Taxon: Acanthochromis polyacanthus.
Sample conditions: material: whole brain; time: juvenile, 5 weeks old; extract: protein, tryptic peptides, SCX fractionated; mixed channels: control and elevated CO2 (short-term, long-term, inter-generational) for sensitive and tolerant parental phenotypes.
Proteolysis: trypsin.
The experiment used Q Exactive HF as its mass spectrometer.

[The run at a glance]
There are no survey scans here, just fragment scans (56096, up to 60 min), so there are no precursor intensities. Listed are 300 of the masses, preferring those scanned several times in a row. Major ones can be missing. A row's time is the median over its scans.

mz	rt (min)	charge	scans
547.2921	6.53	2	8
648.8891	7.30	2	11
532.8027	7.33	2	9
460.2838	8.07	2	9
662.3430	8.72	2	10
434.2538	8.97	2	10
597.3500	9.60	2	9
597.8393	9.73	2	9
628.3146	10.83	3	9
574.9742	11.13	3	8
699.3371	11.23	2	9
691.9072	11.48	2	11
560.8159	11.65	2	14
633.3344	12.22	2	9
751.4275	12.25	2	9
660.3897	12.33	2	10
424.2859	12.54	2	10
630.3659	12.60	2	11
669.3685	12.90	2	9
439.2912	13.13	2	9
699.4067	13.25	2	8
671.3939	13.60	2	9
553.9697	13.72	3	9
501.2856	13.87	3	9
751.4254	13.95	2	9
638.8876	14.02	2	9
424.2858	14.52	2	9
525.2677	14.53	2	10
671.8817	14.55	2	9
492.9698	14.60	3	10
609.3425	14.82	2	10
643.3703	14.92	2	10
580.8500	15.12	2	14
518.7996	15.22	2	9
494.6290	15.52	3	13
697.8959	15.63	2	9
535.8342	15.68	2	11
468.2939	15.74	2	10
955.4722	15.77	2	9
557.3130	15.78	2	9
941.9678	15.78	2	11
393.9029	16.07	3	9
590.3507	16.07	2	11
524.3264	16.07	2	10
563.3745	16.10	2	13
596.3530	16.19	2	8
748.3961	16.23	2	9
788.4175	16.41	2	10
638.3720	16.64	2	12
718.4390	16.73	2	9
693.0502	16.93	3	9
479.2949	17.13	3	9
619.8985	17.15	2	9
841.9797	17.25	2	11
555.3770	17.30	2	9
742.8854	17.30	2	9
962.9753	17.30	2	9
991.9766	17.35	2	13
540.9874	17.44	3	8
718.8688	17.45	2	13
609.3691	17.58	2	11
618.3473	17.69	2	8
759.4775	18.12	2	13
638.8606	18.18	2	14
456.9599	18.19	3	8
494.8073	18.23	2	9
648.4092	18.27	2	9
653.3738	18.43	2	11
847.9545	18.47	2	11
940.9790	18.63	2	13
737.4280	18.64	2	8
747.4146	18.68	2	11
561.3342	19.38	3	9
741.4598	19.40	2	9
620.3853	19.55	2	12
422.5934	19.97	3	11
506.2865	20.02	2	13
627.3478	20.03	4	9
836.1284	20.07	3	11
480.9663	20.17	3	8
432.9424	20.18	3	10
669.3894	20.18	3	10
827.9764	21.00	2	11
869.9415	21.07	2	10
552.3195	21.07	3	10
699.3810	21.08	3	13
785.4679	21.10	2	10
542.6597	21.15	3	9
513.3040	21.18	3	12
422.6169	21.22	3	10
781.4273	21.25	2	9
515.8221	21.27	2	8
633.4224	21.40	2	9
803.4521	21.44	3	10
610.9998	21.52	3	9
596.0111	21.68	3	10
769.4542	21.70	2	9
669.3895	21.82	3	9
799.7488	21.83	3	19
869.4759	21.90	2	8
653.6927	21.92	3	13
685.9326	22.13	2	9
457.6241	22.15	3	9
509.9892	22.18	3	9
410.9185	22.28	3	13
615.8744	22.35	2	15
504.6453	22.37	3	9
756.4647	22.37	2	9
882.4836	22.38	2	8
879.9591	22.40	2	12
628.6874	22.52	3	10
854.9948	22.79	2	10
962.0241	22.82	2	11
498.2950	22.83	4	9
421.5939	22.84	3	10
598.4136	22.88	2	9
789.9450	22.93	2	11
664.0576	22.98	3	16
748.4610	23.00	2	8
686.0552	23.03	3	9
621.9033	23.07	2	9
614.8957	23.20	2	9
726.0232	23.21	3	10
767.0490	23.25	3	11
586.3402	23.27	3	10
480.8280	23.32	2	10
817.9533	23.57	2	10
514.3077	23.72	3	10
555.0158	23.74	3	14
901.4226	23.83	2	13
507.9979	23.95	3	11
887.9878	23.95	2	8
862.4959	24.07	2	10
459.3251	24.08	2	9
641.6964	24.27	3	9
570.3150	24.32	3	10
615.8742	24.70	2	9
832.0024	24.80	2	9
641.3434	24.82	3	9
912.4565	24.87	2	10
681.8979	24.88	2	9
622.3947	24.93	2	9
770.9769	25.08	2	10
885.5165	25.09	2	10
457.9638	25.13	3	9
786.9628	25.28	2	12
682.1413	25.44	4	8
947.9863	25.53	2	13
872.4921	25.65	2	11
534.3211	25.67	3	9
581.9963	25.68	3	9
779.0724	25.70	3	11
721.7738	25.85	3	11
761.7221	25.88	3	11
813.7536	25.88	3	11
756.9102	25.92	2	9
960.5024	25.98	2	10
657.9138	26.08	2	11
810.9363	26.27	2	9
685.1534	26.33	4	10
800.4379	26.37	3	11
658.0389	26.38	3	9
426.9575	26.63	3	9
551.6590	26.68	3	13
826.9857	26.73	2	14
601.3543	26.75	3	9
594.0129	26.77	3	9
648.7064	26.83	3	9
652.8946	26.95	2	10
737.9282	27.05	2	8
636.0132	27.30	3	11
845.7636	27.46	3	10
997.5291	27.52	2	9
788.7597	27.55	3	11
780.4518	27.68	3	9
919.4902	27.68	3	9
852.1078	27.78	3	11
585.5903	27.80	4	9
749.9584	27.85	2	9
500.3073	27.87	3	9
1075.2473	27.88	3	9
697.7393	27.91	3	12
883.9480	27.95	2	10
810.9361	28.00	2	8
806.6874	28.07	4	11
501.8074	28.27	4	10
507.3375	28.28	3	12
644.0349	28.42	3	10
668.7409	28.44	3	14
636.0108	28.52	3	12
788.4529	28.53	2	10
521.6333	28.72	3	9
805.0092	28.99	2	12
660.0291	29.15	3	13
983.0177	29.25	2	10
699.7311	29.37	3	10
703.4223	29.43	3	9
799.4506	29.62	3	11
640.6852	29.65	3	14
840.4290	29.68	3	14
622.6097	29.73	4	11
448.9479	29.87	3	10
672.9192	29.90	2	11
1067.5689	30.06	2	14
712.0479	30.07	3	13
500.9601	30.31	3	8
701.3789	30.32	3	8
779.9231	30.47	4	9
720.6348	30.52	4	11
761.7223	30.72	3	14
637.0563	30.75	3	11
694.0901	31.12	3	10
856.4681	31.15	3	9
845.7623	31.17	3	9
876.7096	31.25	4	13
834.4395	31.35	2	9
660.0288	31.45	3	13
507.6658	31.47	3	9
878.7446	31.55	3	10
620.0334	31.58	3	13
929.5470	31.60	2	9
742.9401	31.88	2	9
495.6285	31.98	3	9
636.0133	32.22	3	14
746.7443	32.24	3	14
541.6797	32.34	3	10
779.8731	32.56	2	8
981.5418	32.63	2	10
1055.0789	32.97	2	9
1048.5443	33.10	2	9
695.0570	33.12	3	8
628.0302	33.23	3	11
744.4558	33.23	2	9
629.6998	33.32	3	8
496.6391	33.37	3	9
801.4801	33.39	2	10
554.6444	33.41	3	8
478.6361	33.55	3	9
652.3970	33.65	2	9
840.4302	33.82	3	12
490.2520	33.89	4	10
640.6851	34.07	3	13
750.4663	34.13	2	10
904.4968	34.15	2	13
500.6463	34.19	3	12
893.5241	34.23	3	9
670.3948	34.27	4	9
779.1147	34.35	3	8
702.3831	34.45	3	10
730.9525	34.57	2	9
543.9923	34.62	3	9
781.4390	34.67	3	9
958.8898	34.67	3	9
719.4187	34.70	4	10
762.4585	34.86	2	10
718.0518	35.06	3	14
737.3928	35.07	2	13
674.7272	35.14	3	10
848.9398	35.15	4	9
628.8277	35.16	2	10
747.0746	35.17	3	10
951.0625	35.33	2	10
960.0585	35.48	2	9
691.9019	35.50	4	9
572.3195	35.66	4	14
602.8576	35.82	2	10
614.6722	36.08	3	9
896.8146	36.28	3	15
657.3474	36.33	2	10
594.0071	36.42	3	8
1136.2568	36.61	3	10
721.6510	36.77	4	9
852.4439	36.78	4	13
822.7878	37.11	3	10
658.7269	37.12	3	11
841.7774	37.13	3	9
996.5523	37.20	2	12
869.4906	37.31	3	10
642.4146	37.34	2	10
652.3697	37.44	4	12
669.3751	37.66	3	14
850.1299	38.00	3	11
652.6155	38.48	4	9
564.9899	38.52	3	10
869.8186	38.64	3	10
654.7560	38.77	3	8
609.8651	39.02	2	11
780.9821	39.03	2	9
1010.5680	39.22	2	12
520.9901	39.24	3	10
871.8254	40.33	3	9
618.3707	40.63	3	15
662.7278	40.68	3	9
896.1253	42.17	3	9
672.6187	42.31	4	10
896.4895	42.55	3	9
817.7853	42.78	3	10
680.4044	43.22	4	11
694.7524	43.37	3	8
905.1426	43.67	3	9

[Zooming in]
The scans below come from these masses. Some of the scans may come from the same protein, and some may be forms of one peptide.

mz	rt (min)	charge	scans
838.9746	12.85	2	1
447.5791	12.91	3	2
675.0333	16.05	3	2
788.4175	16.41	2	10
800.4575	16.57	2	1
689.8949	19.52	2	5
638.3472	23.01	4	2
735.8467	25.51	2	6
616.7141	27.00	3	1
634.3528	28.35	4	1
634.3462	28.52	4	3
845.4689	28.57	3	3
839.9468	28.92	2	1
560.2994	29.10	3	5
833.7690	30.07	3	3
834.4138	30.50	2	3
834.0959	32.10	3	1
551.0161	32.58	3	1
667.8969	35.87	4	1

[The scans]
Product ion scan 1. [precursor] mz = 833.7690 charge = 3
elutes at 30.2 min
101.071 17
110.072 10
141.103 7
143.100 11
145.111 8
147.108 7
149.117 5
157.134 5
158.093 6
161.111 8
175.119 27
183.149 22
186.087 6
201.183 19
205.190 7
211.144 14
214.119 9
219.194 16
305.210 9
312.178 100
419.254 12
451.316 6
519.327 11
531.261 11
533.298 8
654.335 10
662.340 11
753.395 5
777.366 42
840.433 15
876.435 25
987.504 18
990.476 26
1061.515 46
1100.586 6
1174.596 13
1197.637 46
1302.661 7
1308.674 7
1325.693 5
Fragment assignments:
  175.119 y1
  312.178 y2
  654.335 y5
  753.395 y6
  840.433 y7
  987.504 y8
  1100.586 y9
  1197.637 y10
  1325.693 y11
  419.254 b1
  533.298 b2
  662.340 b3
  777.366 b4
  876.435 b5
  990.476 b6
  1061.515 b7
  1174.596 b8
  1302.661 b9
  158.093 y1-NH3
  1308.674 y11-NH3
  183.149 internal-PL-CO
  186.087 internal-NA
  211.144 internal-PL
  214.119 internal-VN
  101.071 imm Q
  110.072 imm H
  305.210 tag ion
Top candidate: (+304.21)-NNEDVNAIQPLFSVNIDHR (prob. 0.99)

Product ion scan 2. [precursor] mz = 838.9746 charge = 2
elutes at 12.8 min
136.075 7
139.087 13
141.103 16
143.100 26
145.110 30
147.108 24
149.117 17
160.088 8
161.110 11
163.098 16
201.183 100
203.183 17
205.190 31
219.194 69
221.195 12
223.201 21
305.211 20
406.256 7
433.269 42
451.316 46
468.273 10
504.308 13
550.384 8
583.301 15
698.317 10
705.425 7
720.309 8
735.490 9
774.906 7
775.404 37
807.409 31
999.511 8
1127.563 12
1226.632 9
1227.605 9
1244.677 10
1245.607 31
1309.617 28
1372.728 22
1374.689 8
Fragment assignments:
  451.316 y1
  550.384 y2
  1244.677 y9
  433.269 b1
  504.308 b2
  999.511 b7
  1127.563 b8
  1226.632 b9
  136.075 imm Y
  305.211 tag ion
Top candidate: (+304.21)-QASSGTYQVK(+304.21) (prob. 0.99)

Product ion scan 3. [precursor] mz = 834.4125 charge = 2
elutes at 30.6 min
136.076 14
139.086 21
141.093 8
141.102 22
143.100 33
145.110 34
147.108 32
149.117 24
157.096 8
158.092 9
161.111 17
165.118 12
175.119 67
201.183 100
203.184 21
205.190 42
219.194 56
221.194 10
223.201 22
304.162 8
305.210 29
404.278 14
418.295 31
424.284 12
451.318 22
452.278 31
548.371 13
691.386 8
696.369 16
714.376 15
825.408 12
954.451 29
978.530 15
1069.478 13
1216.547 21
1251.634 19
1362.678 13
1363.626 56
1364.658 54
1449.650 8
Fragment assignments:
  175.119 y1
  696.369 y6
  825.408 y7
  954.451 y8
  1069.478 y9
  1216.547 y10
  452.278 b1
  714.376 b3
  158.092 y1-NH3
  424.284 a1
  136.076 imm Y
  305.210 tag ion
Top candidate: (+304.21)-FFDEESYSALR (prob. 0.99)

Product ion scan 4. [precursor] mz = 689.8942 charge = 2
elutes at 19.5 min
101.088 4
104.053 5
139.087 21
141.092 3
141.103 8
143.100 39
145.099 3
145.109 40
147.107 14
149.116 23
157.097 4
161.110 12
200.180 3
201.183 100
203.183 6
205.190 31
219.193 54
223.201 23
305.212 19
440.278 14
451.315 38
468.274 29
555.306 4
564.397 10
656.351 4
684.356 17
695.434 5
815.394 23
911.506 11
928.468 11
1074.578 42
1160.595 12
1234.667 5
Fragment assignments: no assignments
Top candidate: unidentified

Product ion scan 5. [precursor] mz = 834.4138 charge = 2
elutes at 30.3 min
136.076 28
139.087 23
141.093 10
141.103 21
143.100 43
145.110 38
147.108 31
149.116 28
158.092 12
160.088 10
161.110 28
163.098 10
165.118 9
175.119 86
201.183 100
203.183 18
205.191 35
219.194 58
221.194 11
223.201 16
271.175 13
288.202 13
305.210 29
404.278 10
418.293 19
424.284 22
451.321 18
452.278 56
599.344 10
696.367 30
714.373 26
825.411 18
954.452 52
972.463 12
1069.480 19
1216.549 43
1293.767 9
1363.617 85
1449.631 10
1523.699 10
Same precursor as scan 3 and at about the same time. Recurring here: that scan's b1, b3, y1, y6, y7, y8, y9 and y10.
Fragment assignments:
  175.119 y1
  288.202 y2
  696.367 y6
  825.411 y7
  954.452 y8
  1069.480 y9
  1216.549 y10
  452.278 b1
  599.344 b2
  714.373 b3
  972.463 b5
  158.092 y1-NH3
  271.175 y2-NH3
  424.284 a1
  136.076 imm Y
  305.210 tag ion
Top candidate: (+304.21)-FFDEESYSALR (prob. 0.99)

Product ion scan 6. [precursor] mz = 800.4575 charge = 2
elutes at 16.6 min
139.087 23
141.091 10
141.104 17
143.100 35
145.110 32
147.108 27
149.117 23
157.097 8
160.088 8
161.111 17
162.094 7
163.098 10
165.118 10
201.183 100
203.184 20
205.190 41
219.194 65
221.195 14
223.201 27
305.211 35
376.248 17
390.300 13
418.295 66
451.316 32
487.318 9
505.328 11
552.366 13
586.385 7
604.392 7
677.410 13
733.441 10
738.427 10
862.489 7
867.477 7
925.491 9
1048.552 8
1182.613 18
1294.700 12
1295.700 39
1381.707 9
Fragment assignments:
  451.316 y1
  552.366 y2
  738.427 y4
  867.477 y5
  1182.613 y8
  418.295 b1
  505.328 b2
  604.392 b3
  733.441 b4
  862.489 b5
  1048.552 b7
  487.318 b2-H2O
  586.385 b3-H2O
  390.300 a1
  305.211 tag ion
Top candidate: (+304.21)-ISVEEGETK(+304.21) (prob. 0.99)

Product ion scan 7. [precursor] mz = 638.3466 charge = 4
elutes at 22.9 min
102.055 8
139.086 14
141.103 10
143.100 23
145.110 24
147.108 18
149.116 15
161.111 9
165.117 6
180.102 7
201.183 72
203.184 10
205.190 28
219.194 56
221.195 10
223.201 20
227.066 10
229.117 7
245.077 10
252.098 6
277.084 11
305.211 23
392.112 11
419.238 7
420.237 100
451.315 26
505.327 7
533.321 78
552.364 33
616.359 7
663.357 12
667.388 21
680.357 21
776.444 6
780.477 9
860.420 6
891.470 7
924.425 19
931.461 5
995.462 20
Fragment assignments:
  451.315 y1
  552.364 y2
  667.388 y3
  780.477 y4
  420.237 b1
  533.321 b2
  680.357 b3
  924.425 b5
  995.462 b6
  616.359 b3-CH4SO
  931.461 b6-CH4SO
  505.327 a2
  227.066 internal-ED-H2O
  229.117 internal-ID
  245.077 internal-ED
  277.084 internal-M(+15.99)E
  392.112 internal-M(+15.99)ED
  663.357 internal-DDK(+304.21)
  776.444 internal-IDDK(+304.21)
  102.055 imm E
  305.211 tag ion
Top candidate: (+304.21)-DIM(+15.99)EDAIDDK(+304.21)LDTK(+304.21) (prob. 0.99)

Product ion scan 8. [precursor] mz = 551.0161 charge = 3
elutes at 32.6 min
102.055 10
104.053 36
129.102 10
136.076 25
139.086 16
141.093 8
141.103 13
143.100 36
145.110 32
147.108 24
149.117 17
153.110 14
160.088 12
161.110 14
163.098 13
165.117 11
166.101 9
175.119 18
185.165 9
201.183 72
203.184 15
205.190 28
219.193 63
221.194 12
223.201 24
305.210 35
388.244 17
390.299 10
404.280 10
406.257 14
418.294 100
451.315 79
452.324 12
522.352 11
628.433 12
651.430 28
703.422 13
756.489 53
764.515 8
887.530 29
Fragment assignments:
  451.315 y1
  651.430 y3
  764.515 y4
  418.294 b1
  628.433 b3
  756.489 b5
  887.530 b6
  390.299 a1
  104.053 imm M
  305.210 tag ion
Top candidate: (+304.21)-LPLAGMIVTK(+304.21) (prob. 0.99)

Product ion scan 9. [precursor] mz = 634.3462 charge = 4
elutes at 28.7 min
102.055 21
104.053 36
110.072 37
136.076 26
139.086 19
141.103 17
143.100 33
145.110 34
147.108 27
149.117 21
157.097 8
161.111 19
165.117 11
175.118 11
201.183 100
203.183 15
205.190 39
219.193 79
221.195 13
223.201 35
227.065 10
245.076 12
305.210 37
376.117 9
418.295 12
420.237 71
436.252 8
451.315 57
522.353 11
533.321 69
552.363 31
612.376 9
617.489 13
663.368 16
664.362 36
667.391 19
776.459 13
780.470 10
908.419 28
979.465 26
Compared with scan 7, the neutral mass is about 16.00 Da lighter. Shared peaks include that scan's b1, b2, y1, y2, y3 and y4. Moved by the same mass: that scan's b3 to 664.362, b5 to 908.419, b6 to 979.465.
Fragment assignments:
  451.315 y1
  552.363 y2
  667.391 y3
  780.470 y4
  420.237 b1
  533.321 b2
  664.362 b3
  908.419 b5
  979.465 b6
  376.117 internal-MED
  102.055 imm E
  104.053 imm M
  305.210 tag ion
Top candidate: (+304.21)-DIMEDAIDDK(+304.21)LDTK(+304.21) (prob. 0.99)

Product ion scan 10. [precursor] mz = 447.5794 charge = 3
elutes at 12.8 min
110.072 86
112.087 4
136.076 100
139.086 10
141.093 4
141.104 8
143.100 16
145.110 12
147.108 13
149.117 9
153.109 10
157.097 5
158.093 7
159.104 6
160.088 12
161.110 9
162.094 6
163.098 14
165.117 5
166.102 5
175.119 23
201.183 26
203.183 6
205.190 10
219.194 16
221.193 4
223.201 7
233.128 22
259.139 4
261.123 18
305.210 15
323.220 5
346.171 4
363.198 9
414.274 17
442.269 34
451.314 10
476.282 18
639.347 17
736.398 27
Fragment assignments:
  175.119 y1
  363.198 y3
  476.282 y4
  639.347 y5
  736.398 y6
  442.269 b1
  158.093 y1-NH3
  259.139 y2-NH3
  346.171 y3-NH3
  414.274 a1
  233.128 internal-YP-CO
  261.123 internal-YP
  110.072 imm H
  112.087 imm R-NH3
  136.076 imm Y
  305.210 tag ion
Top candidate: (+304.21)-HYPYISTR (prob. 0.99)

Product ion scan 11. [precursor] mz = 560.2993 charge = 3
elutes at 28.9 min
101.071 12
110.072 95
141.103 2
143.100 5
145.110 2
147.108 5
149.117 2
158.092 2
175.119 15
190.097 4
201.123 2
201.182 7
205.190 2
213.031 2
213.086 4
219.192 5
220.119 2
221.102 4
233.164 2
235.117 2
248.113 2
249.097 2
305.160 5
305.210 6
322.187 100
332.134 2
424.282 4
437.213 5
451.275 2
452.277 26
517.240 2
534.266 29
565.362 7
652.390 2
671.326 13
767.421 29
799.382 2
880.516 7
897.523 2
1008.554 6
Fragment assignments:
  175.119 y1
  322.187 y2
  437.213 y3
  534.266 y4
  671.326 y5
  799.382 y6
  452.277 b1
  565.362 b2
  652.390 b3
  767.421 b4
  880.516 b5
  1008.554 b6
  158.092 y1-NH3
  305.160 y2-NH3
  517.240 y4-NH3
  424.282 a1
  201.123 internal-LS
  213.086 internal-PD
  235.117 internal-HP
  101.071 imm Q
  110.072 imm H
  305.210 tag ion
Top candidate: (+304.21)-FLSDLQHPDFR (prob. 0.99)

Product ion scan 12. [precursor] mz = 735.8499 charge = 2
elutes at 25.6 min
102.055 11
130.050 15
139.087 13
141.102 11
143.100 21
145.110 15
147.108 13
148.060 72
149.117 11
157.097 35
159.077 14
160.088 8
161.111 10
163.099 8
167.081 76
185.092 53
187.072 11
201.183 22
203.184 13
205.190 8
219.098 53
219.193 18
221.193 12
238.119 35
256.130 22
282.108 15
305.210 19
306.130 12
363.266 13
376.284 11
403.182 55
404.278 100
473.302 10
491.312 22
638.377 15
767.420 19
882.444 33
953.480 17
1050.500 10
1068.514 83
Fragment assignments:
  148.060 y1
  219.098 y2
  306.130 y3
  403.182 y4
  404.278 b1
  491.312 b2
  638.377 b3
  767.420 b4
  882.444 b5
  953.480 b6
  1068.514 b7
  130.050 y1-H2O
  473.302 b2-H2O
  1050.500 b7-H2O
  376.284 a1
  157.097 internal-PS-CO
  159.077 internal-SA
  167.081 internal-PS-H2O
  185.092 internal-PS
  187.072 internal-DA
  238.119 internal-PSA-H2O
  256.130 internal-PSA
  102.055 imm E
  305.210 tag ion
Top candidate: (+304.21)-VSFEDADPSAE (prob. 0.99)

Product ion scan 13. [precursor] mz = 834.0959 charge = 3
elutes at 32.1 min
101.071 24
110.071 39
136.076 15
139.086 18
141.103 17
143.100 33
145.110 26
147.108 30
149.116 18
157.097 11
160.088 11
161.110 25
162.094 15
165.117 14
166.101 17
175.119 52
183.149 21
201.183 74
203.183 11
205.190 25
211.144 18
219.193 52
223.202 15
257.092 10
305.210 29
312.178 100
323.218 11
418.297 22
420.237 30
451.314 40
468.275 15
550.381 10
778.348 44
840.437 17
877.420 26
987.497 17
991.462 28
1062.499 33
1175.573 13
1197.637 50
Against scan 1, this peptide measures about 0.98 Da heavier. The peaks in common include that scan's y1, y2, y7, y8 and y10. Shifted by that mass: scan 1's b1 to 420.237, b4 to 778.348, b5 to 877.420, b6 to 991.462, b7 to 1062.499.
Fragment assignments:
  175.119 y1
  312.178 y2
  840.437 y7
  987.497 y8
  1197.637 y10
  420.237 b1
  778.348 b4
  877.420 b5
  991.462 b6
  1062.499 b7
  1175.573 b8
  183.149 internal-PL-CO
  211.144 internal-PL
  101.071 imm Q
  110.071 imm H
  305.210 tag ion
Top candidate: (+304.21)-N(+0.98)NEDVNAIQPLFSVNIDHR (prob. 0.95)

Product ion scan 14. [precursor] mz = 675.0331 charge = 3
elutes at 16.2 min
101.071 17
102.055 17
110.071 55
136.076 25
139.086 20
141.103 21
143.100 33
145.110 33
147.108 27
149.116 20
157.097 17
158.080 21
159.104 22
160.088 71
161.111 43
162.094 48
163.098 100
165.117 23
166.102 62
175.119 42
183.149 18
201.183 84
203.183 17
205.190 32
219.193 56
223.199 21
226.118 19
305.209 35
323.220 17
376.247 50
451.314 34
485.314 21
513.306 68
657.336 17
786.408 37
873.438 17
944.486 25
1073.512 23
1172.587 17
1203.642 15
Fragment assignments:
  175.119 y1
  786.408 y7
  873.438 y8
  944.486 y9
  1073.512 y10
  1172.587 y11
  376.247 b1
  513.306 b2
  485.314 a2
  101.071 imm Q
  102.055 imm E
  110.071 imm H
Top candidate: (+304.21)-AHPLQVEASPQVSAER (prob. 0.99)

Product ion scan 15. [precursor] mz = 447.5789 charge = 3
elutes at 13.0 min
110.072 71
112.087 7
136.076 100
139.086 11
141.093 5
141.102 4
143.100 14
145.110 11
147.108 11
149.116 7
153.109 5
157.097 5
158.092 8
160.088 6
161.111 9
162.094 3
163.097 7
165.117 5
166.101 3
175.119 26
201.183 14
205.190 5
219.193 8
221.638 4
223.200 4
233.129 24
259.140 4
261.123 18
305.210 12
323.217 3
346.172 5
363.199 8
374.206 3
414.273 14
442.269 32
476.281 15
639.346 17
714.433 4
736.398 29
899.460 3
Same precursor as scan 10 and at about the same time. Recurring here: that scan's b1, y1, y3, y4, y5 and y6.
Fragment assignments:
  175.119 y1
  363.199 y3
  476.281 y4
  639.346 y5
  736.398 y6
  899.460 y7
  442.269 b1
  221.638 b1 2+
  158.092 y1-NH3
  259.140 y2-NH3
  346.172 y3-NH3
  414.273 a1
  233.129 internal-YP-CO
  261.123 internal-YP
  374.206 internal-PYI
  110.072 imm H
  112.087 imm R-NH3
  136.076 imm Y
  305.210 tag ion
Top candidate: (+304.21)-HYPYISTR (prob. 0.99)

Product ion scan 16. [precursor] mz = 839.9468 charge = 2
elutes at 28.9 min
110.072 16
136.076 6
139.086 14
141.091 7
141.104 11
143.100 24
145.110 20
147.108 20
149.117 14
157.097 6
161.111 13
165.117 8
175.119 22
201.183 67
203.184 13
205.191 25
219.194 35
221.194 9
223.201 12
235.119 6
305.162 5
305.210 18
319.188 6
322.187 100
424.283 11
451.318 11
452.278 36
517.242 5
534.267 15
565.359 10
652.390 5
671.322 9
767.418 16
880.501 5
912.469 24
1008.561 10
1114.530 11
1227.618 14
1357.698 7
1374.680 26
The same neutral mass as scan 11, in a different charge state and at about the same time. The peaks in common include that scan's b3, b4, b5, b6, y1, y2, y4 and y5.
Fragment assignments:
  175.119 y1
  322.187 y2
  534.267 y4
  671.322 y5
  912.469 y7
  1114.530 y9
  1227.618 y10
  452.278 b1
  565.359 b2
  652.390 b3
  767.418 b4
  880.501 b5
  1008.561 b6
  1357.698 b9
  305.162 y2-NH3
  517.242 y4-NH3
  424.283 a1
  235.119 internal-HP
  110.072 imm H
  305.210 tag ion
Top candidate: (+304.21)-FLSDLQHPDFR (prob. 0.99)

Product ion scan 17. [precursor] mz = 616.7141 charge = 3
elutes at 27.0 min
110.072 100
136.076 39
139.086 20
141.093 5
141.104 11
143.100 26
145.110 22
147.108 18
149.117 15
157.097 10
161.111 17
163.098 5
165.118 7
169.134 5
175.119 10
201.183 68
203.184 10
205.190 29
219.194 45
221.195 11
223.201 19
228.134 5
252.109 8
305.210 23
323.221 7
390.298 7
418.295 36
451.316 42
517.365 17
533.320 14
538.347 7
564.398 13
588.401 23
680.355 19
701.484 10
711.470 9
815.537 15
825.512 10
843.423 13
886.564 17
Fragment assignments:
  451.316 y1
  564.398 y2
  711.470 y3
  825.512 y4
  418.295 b1
  517.365 b2
  588.401 b3
  701.484 b4
  815.537 b5
  886.564 b6
  390.298 a1
  110.072 imm H
  305.210 tag ion
Top candidate: (+304.21)-IVALNAHNFLK(+304.21) (prob. 0.99)

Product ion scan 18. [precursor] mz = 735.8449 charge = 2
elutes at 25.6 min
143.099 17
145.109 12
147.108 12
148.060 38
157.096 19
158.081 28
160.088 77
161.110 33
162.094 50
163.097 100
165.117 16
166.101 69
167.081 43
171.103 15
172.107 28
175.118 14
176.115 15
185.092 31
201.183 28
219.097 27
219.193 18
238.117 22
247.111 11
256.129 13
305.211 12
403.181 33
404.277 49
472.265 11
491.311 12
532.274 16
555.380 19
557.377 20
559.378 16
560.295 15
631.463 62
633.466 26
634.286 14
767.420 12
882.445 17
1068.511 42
The same precursor as scan 12 and at about the same time. The peaks in common include scan 12's b1, b2, b4, b5, b7, y1, y2 and y4.
Fragment assignments:
  148.060 y1
  219.097 y2
  403.181 y4
  404.277 b1
  491.311 b2
  767.420 b4
  882.445 b5
  1068.511 b7
  238.117 internal-PSA-H2O
  256.129 internal-PSA
  305.211 tag ion
Top candidate: (+304.21)-VSFEDADPSAE (prob. 0.99)

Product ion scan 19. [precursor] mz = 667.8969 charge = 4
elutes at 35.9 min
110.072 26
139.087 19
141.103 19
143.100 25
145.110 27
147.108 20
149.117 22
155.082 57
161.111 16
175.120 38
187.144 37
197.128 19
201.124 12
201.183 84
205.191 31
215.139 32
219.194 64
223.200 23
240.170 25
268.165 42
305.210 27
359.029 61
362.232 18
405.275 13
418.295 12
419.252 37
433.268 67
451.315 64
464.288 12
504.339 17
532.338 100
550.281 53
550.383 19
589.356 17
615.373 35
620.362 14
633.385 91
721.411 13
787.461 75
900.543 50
Fragment assignments:
  175.120 y1
  550.281 y4
  620.362 y8 2+
  721.411 y10 2+
  362.232 b1
  433.268 b2
  532.338 b3
  633.385 b4
  787.461 b6
  900.543 b7
  615.373 b4-H2O
  405.275 a2
  504.339 a3
  155.082 internal-PG
  187.144 internal-LT-CO
  197.128 internal-LT-H2O
  201.124 internal-VT
  215.139 internal-LT
  268.165 internal-PGI
  305.210 tag ion
Top candidate: (+304.21)-GAVTPGILTLTTGLSK(+304.21)PFMR (prob. 0.99)

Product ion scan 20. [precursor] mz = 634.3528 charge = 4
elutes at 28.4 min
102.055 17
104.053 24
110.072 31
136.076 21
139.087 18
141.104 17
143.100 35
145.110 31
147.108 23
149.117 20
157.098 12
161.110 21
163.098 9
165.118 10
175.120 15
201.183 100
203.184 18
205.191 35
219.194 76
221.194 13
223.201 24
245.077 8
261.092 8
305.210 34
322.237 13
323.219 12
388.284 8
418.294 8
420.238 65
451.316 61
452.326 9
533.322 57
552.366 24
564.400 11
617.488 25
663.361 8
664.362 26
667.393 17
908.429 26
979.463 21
Same precursor as scan 9 and at about the same time. Shared peaks include scan 9's b1, b2, b3, b5, b6, y1, y2 and y3.
Fragment assignments:
  451.316 y1
  552.366 y2
  667.393 y3
  420.238 b1
  533.322 b2
  664.362 b3
  908.429 b5
  979.463 b6
  663.361 internal-DDK(+304.21)
  102.055 imm E
  104.053 imm M
  305.210 tag ion
Top candidate: (+304.21)-DIMEDAIDDK(+304.21)LDTK(+304.21) (prob. 0.90)

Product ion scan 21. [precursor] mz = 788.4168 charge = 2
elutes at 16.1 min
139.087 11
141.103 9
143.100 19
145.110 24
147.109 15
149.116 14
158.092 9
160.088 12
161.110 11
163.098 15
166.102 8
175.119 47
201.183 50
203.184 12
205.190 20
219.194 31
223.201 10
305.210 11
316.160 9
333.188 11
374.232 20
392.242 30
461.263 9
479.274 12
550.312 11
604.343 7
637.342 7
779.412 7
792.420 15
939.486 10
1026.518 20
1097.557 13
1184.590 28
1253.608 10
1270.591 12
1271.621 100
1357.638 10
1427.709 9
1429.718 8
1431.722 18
Fragment assignments:
  175.119 y1
  333.188 y3
  604.343 y6
  792.420 y8
  939.486 y9
  1026.518 y10
  1097.557 y11
  1184.590 y12
  392.242 b1
  479.274 b2
  550.312 b3
  637.342 b4
  158.092 y1-NH3
  316.160 y3-NH3
  461.263 b2-H2O
  779.412 p-H2O 2+
  305.210 tag ion
Top candidate: (+304.21)-SSASFSTTAVSAR (prob. 0.99)

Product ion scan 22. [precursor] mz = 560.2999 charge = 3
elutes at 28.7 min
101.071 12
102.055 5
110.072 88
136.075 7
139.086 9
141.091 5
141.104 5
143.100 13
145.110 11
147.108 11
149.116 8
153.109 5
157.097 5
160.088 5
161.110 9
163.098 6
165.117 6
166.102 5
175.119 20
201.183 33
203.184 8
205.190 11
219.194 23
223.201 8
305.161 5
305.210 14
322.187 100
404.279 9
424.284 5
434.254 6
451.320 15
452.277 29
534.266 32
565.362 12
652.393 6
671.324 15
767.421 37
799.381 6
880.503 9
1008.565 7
Same neutral mass as scan 16, in a different charge state and at about the same time. Recurring here: scan 16's b3, b4, b5, b6, y1, y2, y4 and y5.
Fragment assignments:
  175.119 y1
  322.187 y2
  534.266 y4
  671.324 y5
  799.381 y6
  452.277 b1
  565.362 b2
  652.393 b3
  767.421 b4
  880.503 b5
  1008.565 b6
  305.161 y2-NH3
  424.284 a1
  101.071 imm Q
  110.072 imm H
  305.210 tag ion
Top candidate: (+304.21)-FLSDLQHPDFR (prob. 0.99)

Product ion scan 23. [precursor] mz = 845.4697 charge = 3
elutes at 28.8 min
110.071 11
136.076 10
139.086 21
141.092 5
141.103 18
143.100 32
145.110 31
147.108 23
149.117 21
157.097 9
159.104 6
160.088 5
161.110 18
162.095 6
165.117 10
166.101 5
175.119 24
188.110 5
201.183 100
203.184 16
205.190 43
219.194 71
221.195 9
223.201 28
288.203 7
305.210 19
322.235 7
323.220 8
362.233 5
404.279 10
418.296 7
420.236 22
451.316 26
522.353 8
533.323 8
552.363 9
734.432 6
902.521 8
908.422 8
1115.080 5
Same neutral mass as scan 20, at another charge and at about the same time. Shared peaks include that scan's b1, b2, b5, y1 and y2.
Fragment assignments:
  451.316 y1
  552.363 y2
  420.236 b1
  533.323 b2
  908.422 b5
  305.210 tag ion
Top candidate: (+304.21)-DIMEDAIDDK(+304.21)LDTK(+304.21) (prob. 0.90)

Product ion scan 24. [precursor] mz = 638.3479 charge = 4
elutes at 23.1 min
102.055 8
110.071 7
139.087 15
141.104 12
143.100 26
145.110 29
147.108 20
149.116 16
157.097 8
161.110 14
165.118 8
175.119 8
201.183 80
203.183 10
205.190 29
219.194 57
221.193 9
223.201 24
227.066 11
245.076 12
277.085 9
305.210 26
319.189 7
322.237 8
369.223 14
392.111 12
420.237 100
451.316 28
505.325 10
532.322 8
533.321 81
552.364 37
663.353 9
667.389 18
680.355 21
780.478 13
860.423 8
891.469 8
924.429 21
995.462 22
The same precursor as scan 7 and at about the same time. Recurring here: that scan's b2, b3, b5, b6, y1, y2, y3 and y4.
Fragment assignments:
  451.316 y1
  552.364 y2
  667.389 y3
  780.478 y4
  420.237 b1
  533.321 b2
  680.355 b3
  924.429 b5
  995.462 b6
  860.423 b5-CH4SO
  505.325 a2
  227.066 internal-ED-H2O
  245.076 internal-ED
  277.085 internal-M(+15.99)E
  392.111 internal-M(+15.99)ED
  663.353 internal-DDK(+304.21)
  102.055 imm E
  305.210 tag ion
Top candidate: (+304.21)-DIM(+15.99)EDAIDDK(+304.21)LDTK(+304.21) (prob. 0.99)

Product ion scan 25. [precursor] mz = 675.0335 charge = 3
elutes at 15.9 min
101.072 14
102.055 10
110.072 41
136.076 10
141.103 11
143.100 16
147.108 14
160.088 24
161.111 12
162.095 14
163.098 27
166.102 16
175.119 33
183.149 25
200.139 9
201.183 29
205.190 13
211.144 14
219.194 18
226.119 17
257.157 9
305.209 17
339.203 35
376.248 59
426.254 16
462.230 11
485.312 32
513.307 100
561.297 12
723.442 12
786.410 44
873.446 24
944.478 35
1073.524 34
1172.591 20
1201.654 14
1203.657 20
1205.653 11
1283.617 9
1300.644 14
The same precursor as scan 14 and at about the same time. The peaks in common include scan 14's b1, b2, y1, y7, y8, y9, y10 and y11.
Fragment assignments:
  175.119 y1
  462.230 y4
  561.297 y5
  786.410 y7
  873.446 y8
  944.478 y9
  1073.524 y10
  1172.591 y11
  1300.644 y12
  376.248 b1
  513.307 b2
  257.157 b2 2+
  723.442 b4
  426.254 b5 2+
  1283.617 y12-NH3
  485.312 a2
  183.149 internal-PL-CO
  211.144 internal-PL
  226.119 internal-PQ
  339.203 internal-PLQ
  101.072 imm Q
  102.055 imm E
  110.072 imm H
Top candidate: (+304.21)-AHPLQVEASPQVSAER (prob. 0.99)

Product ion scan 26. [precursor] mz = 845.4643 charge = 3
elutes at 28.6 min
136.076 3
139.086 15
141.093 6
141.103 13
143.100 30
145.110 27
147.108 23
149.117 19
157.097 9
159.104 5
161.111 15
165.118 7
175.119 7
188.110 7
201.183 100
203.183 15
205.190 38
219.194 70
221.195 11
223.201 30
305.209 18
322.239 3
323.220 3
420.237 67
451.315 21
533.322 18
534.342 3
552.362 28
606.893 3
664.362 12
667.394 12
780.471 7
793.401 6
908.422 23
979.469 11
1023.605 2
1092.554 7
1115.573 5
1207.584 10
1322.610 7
The same neutral mass as scan 20, in a different charge state and at about the same time. Recurring here: that scan's b1, b2, b3, b5, b6, y1, y2 and y3.
Fragment assignments:
  451.315 y1
  552.362 y2
  667.394 y3
  780.471 y4
  606.893 y5 2+
  420.237 b1
  533.322 b2
  664.362 b3
  793.401 b4
  908.422 b5
  979.469 b6
  1092.554 b7
  1207.584 b8
  1322.610 b9
Top candidate: (+304.21)-DIMEDAIDDK(+304.21)LDTK(+304.21) (prob. 0.99)

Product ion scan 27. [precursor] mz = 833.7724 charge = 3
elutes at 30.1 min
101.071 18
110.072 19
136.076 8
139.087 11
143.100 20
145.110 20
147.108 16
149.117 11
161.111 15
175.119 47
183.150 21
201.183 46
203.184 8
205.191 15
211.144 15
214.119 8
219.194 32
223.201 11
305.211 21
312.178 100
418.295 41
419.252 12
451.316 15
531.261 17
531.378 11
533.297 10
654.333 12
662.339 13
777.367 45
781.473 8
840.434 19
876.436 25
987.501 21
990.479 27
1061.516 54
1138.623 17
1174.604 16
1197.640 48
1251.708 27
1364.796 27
The same precursor as scan 1 and at about the same time. Recurring here: scan 1's b7, b8, y1, y2, y5, y7, y8 and y10.
Fragment assignments:
  175.119 y1
  312.178 y2
  654.333 y5
  840.434 y7
  987.501 y8
  1197.640 y10
  419.252 b1
  533.297 b2
  662.339 b3
  777.367 b4
  876.436 b5
  990.479 b6
  1061.516 b7
  1174.604 b8
  183.150 internal-PL-CO
  211.144 internal-PL
  214.119 internal-VN
  101.071 imm Q
  110.072 imm H
  305.211 tag ion
Top candidate: (+304.21)-NNEDVNAIQPLFSVNIDHR (prob. 0.90)

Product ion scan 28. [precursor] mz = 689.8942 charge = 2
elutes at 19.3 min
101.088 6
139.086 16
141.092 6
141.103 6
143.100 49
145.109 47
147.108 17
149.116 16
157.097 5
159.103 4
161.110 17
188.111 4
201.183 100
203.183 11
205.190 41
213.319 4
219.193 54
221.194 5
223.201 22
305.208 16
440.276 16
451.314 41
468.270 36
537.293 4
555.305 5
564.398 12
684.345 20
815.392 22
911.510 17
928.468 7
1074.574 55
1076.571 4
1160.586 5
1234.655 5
Fragment assignments: no assignments
Top candidate: not identified

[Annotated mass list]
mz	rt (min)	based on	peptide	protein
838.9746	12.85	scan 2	(+304.21)-QASSGTYQVK(+304.21)	Translocon-associated protein subunit delta (A0A3Q1FDE5)
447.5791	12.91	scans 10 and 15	(+304.21)-HYPYISTR	Syntaxin-binding protein 1 (A0A3Q1FD72)
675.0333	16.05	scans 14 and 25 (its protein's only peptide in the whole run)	(+304.21)-AHPLQVEASPQVSAER	Vascular cell adhesion molecule 1 (A0A3Q1FNA6) (rests on one peptide)
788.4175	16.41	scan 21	(+304.21)-SSASFSTTAVSAR	Syntaxin-binding protein 1 (A0A3Q1FD72)
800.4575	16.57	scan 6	(+304.21)-ISVEEGETK(+304.21)	rRNA 2'-O-methyltransferase fibrillarin (A0A3Q1GFC4)
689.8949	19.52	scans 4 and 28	unlabelled	-
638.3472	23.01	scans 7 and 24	(+304.21)-DIM(+15.99)EDAIDDK(+304.21)LDTK(+304.21)	Syntaxin-binding protein 1 (A0A3Q1FD72)
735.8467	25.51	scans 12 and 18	(+304.21)-VSFEDADPSAE	Syntaxin-binding protein 1 (A0A3Q1FD72)
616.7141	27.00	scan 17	(+304.21)-IVALNAHNFLK(+304.21)	rRNA 2'-O-methyltransferase fibrillarin (A0A3Q1GFC4)
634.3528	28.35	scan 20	(+304.21)-DIMEDAIDDK(+304.21)LDTK(+304.21)	Syntaxin-binding protein 1 (A0A3Q1FD72)
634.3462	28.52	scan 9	(+304.21)-DIMEDAIDDK(+304.21)LDTK(+304.21)	Syntaxin-binding protein 1 (A0A3Q1FD72)
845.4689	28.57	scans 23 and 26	(+304.21)-DIMEDAIDDK(+304.21)LDTK(+304.21)	Syntaxin-binding protein 1 (A0A3Q1FD72)
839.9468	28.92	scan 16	(+304.21)-FLSDLQHPDFR	Syntaxin-binding protein 1 (A0A3Q1FD72)
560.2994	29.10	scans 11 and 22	(+304.21)-FLSDLQHPDFR	Syntaxin-binding protein 1 (A0A3Q1FD72)
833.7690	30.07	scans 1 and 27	(+304.21)-NNEDVNAIQPLFSVNIDHR	Translocon-associated protein subunit delta (A0A3Q1FDE5)
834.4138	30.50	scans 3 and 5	(+304.21)-FFDEESYSALR	Translocon-associated protein subunit delta (A0A3Q1FDE5)
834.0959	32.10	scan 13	(+304.21)-N(+0.98)NEDVNAIQPLFSVNIDHR	Translocon-associated protein subunit delta (A0A3Q1FDE5)
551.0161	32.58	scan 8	(+304.21)-LPLAGMIVTK(+304.21)	Rho guanine nucleotide exchange factor (GEF) 7a (A0A3Q1G8F1)
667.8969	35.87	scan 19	(+304.21)-GAVTPGILTLTTGLSK(+304.21)PFMR	Rho guanine nucleotide exchange factor (GEF) 7a (A0A3Q1G8F1)

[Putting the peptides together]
- Scans 1, 2, 3, 5, 13 and 27: 3 peptides of Translocon-associated protein subunit delta (A0A3Q1FDE5). These scans cover residues 91-111 and 116-134 of its 190 residues.
- Scans 6 and 17: 2 peptides of rRNA 2'-O-methyltransferase fibrillarin (A0A3Q1GFC4). These scans cover residues 126-134 and 248-258 of its 324 residues.
- Scans 7, 9, 10, 11, 12, 15, 16, 18, 20, 21, 22, 23, 24 and 26: 5 peptides of Syntaxin-binding protein 1 (A0A3Q1FD72). These scans cover residues 484-518, 578-588 and 593-603 of its 603 residues.
- Scans 8 and 19: 2 peptides of Rho guanine nucleotide exchange factor (GEF) 7a (A0A3Q1G8F1). These scans cover residues 369-388 and 505-514 of its 802 residues.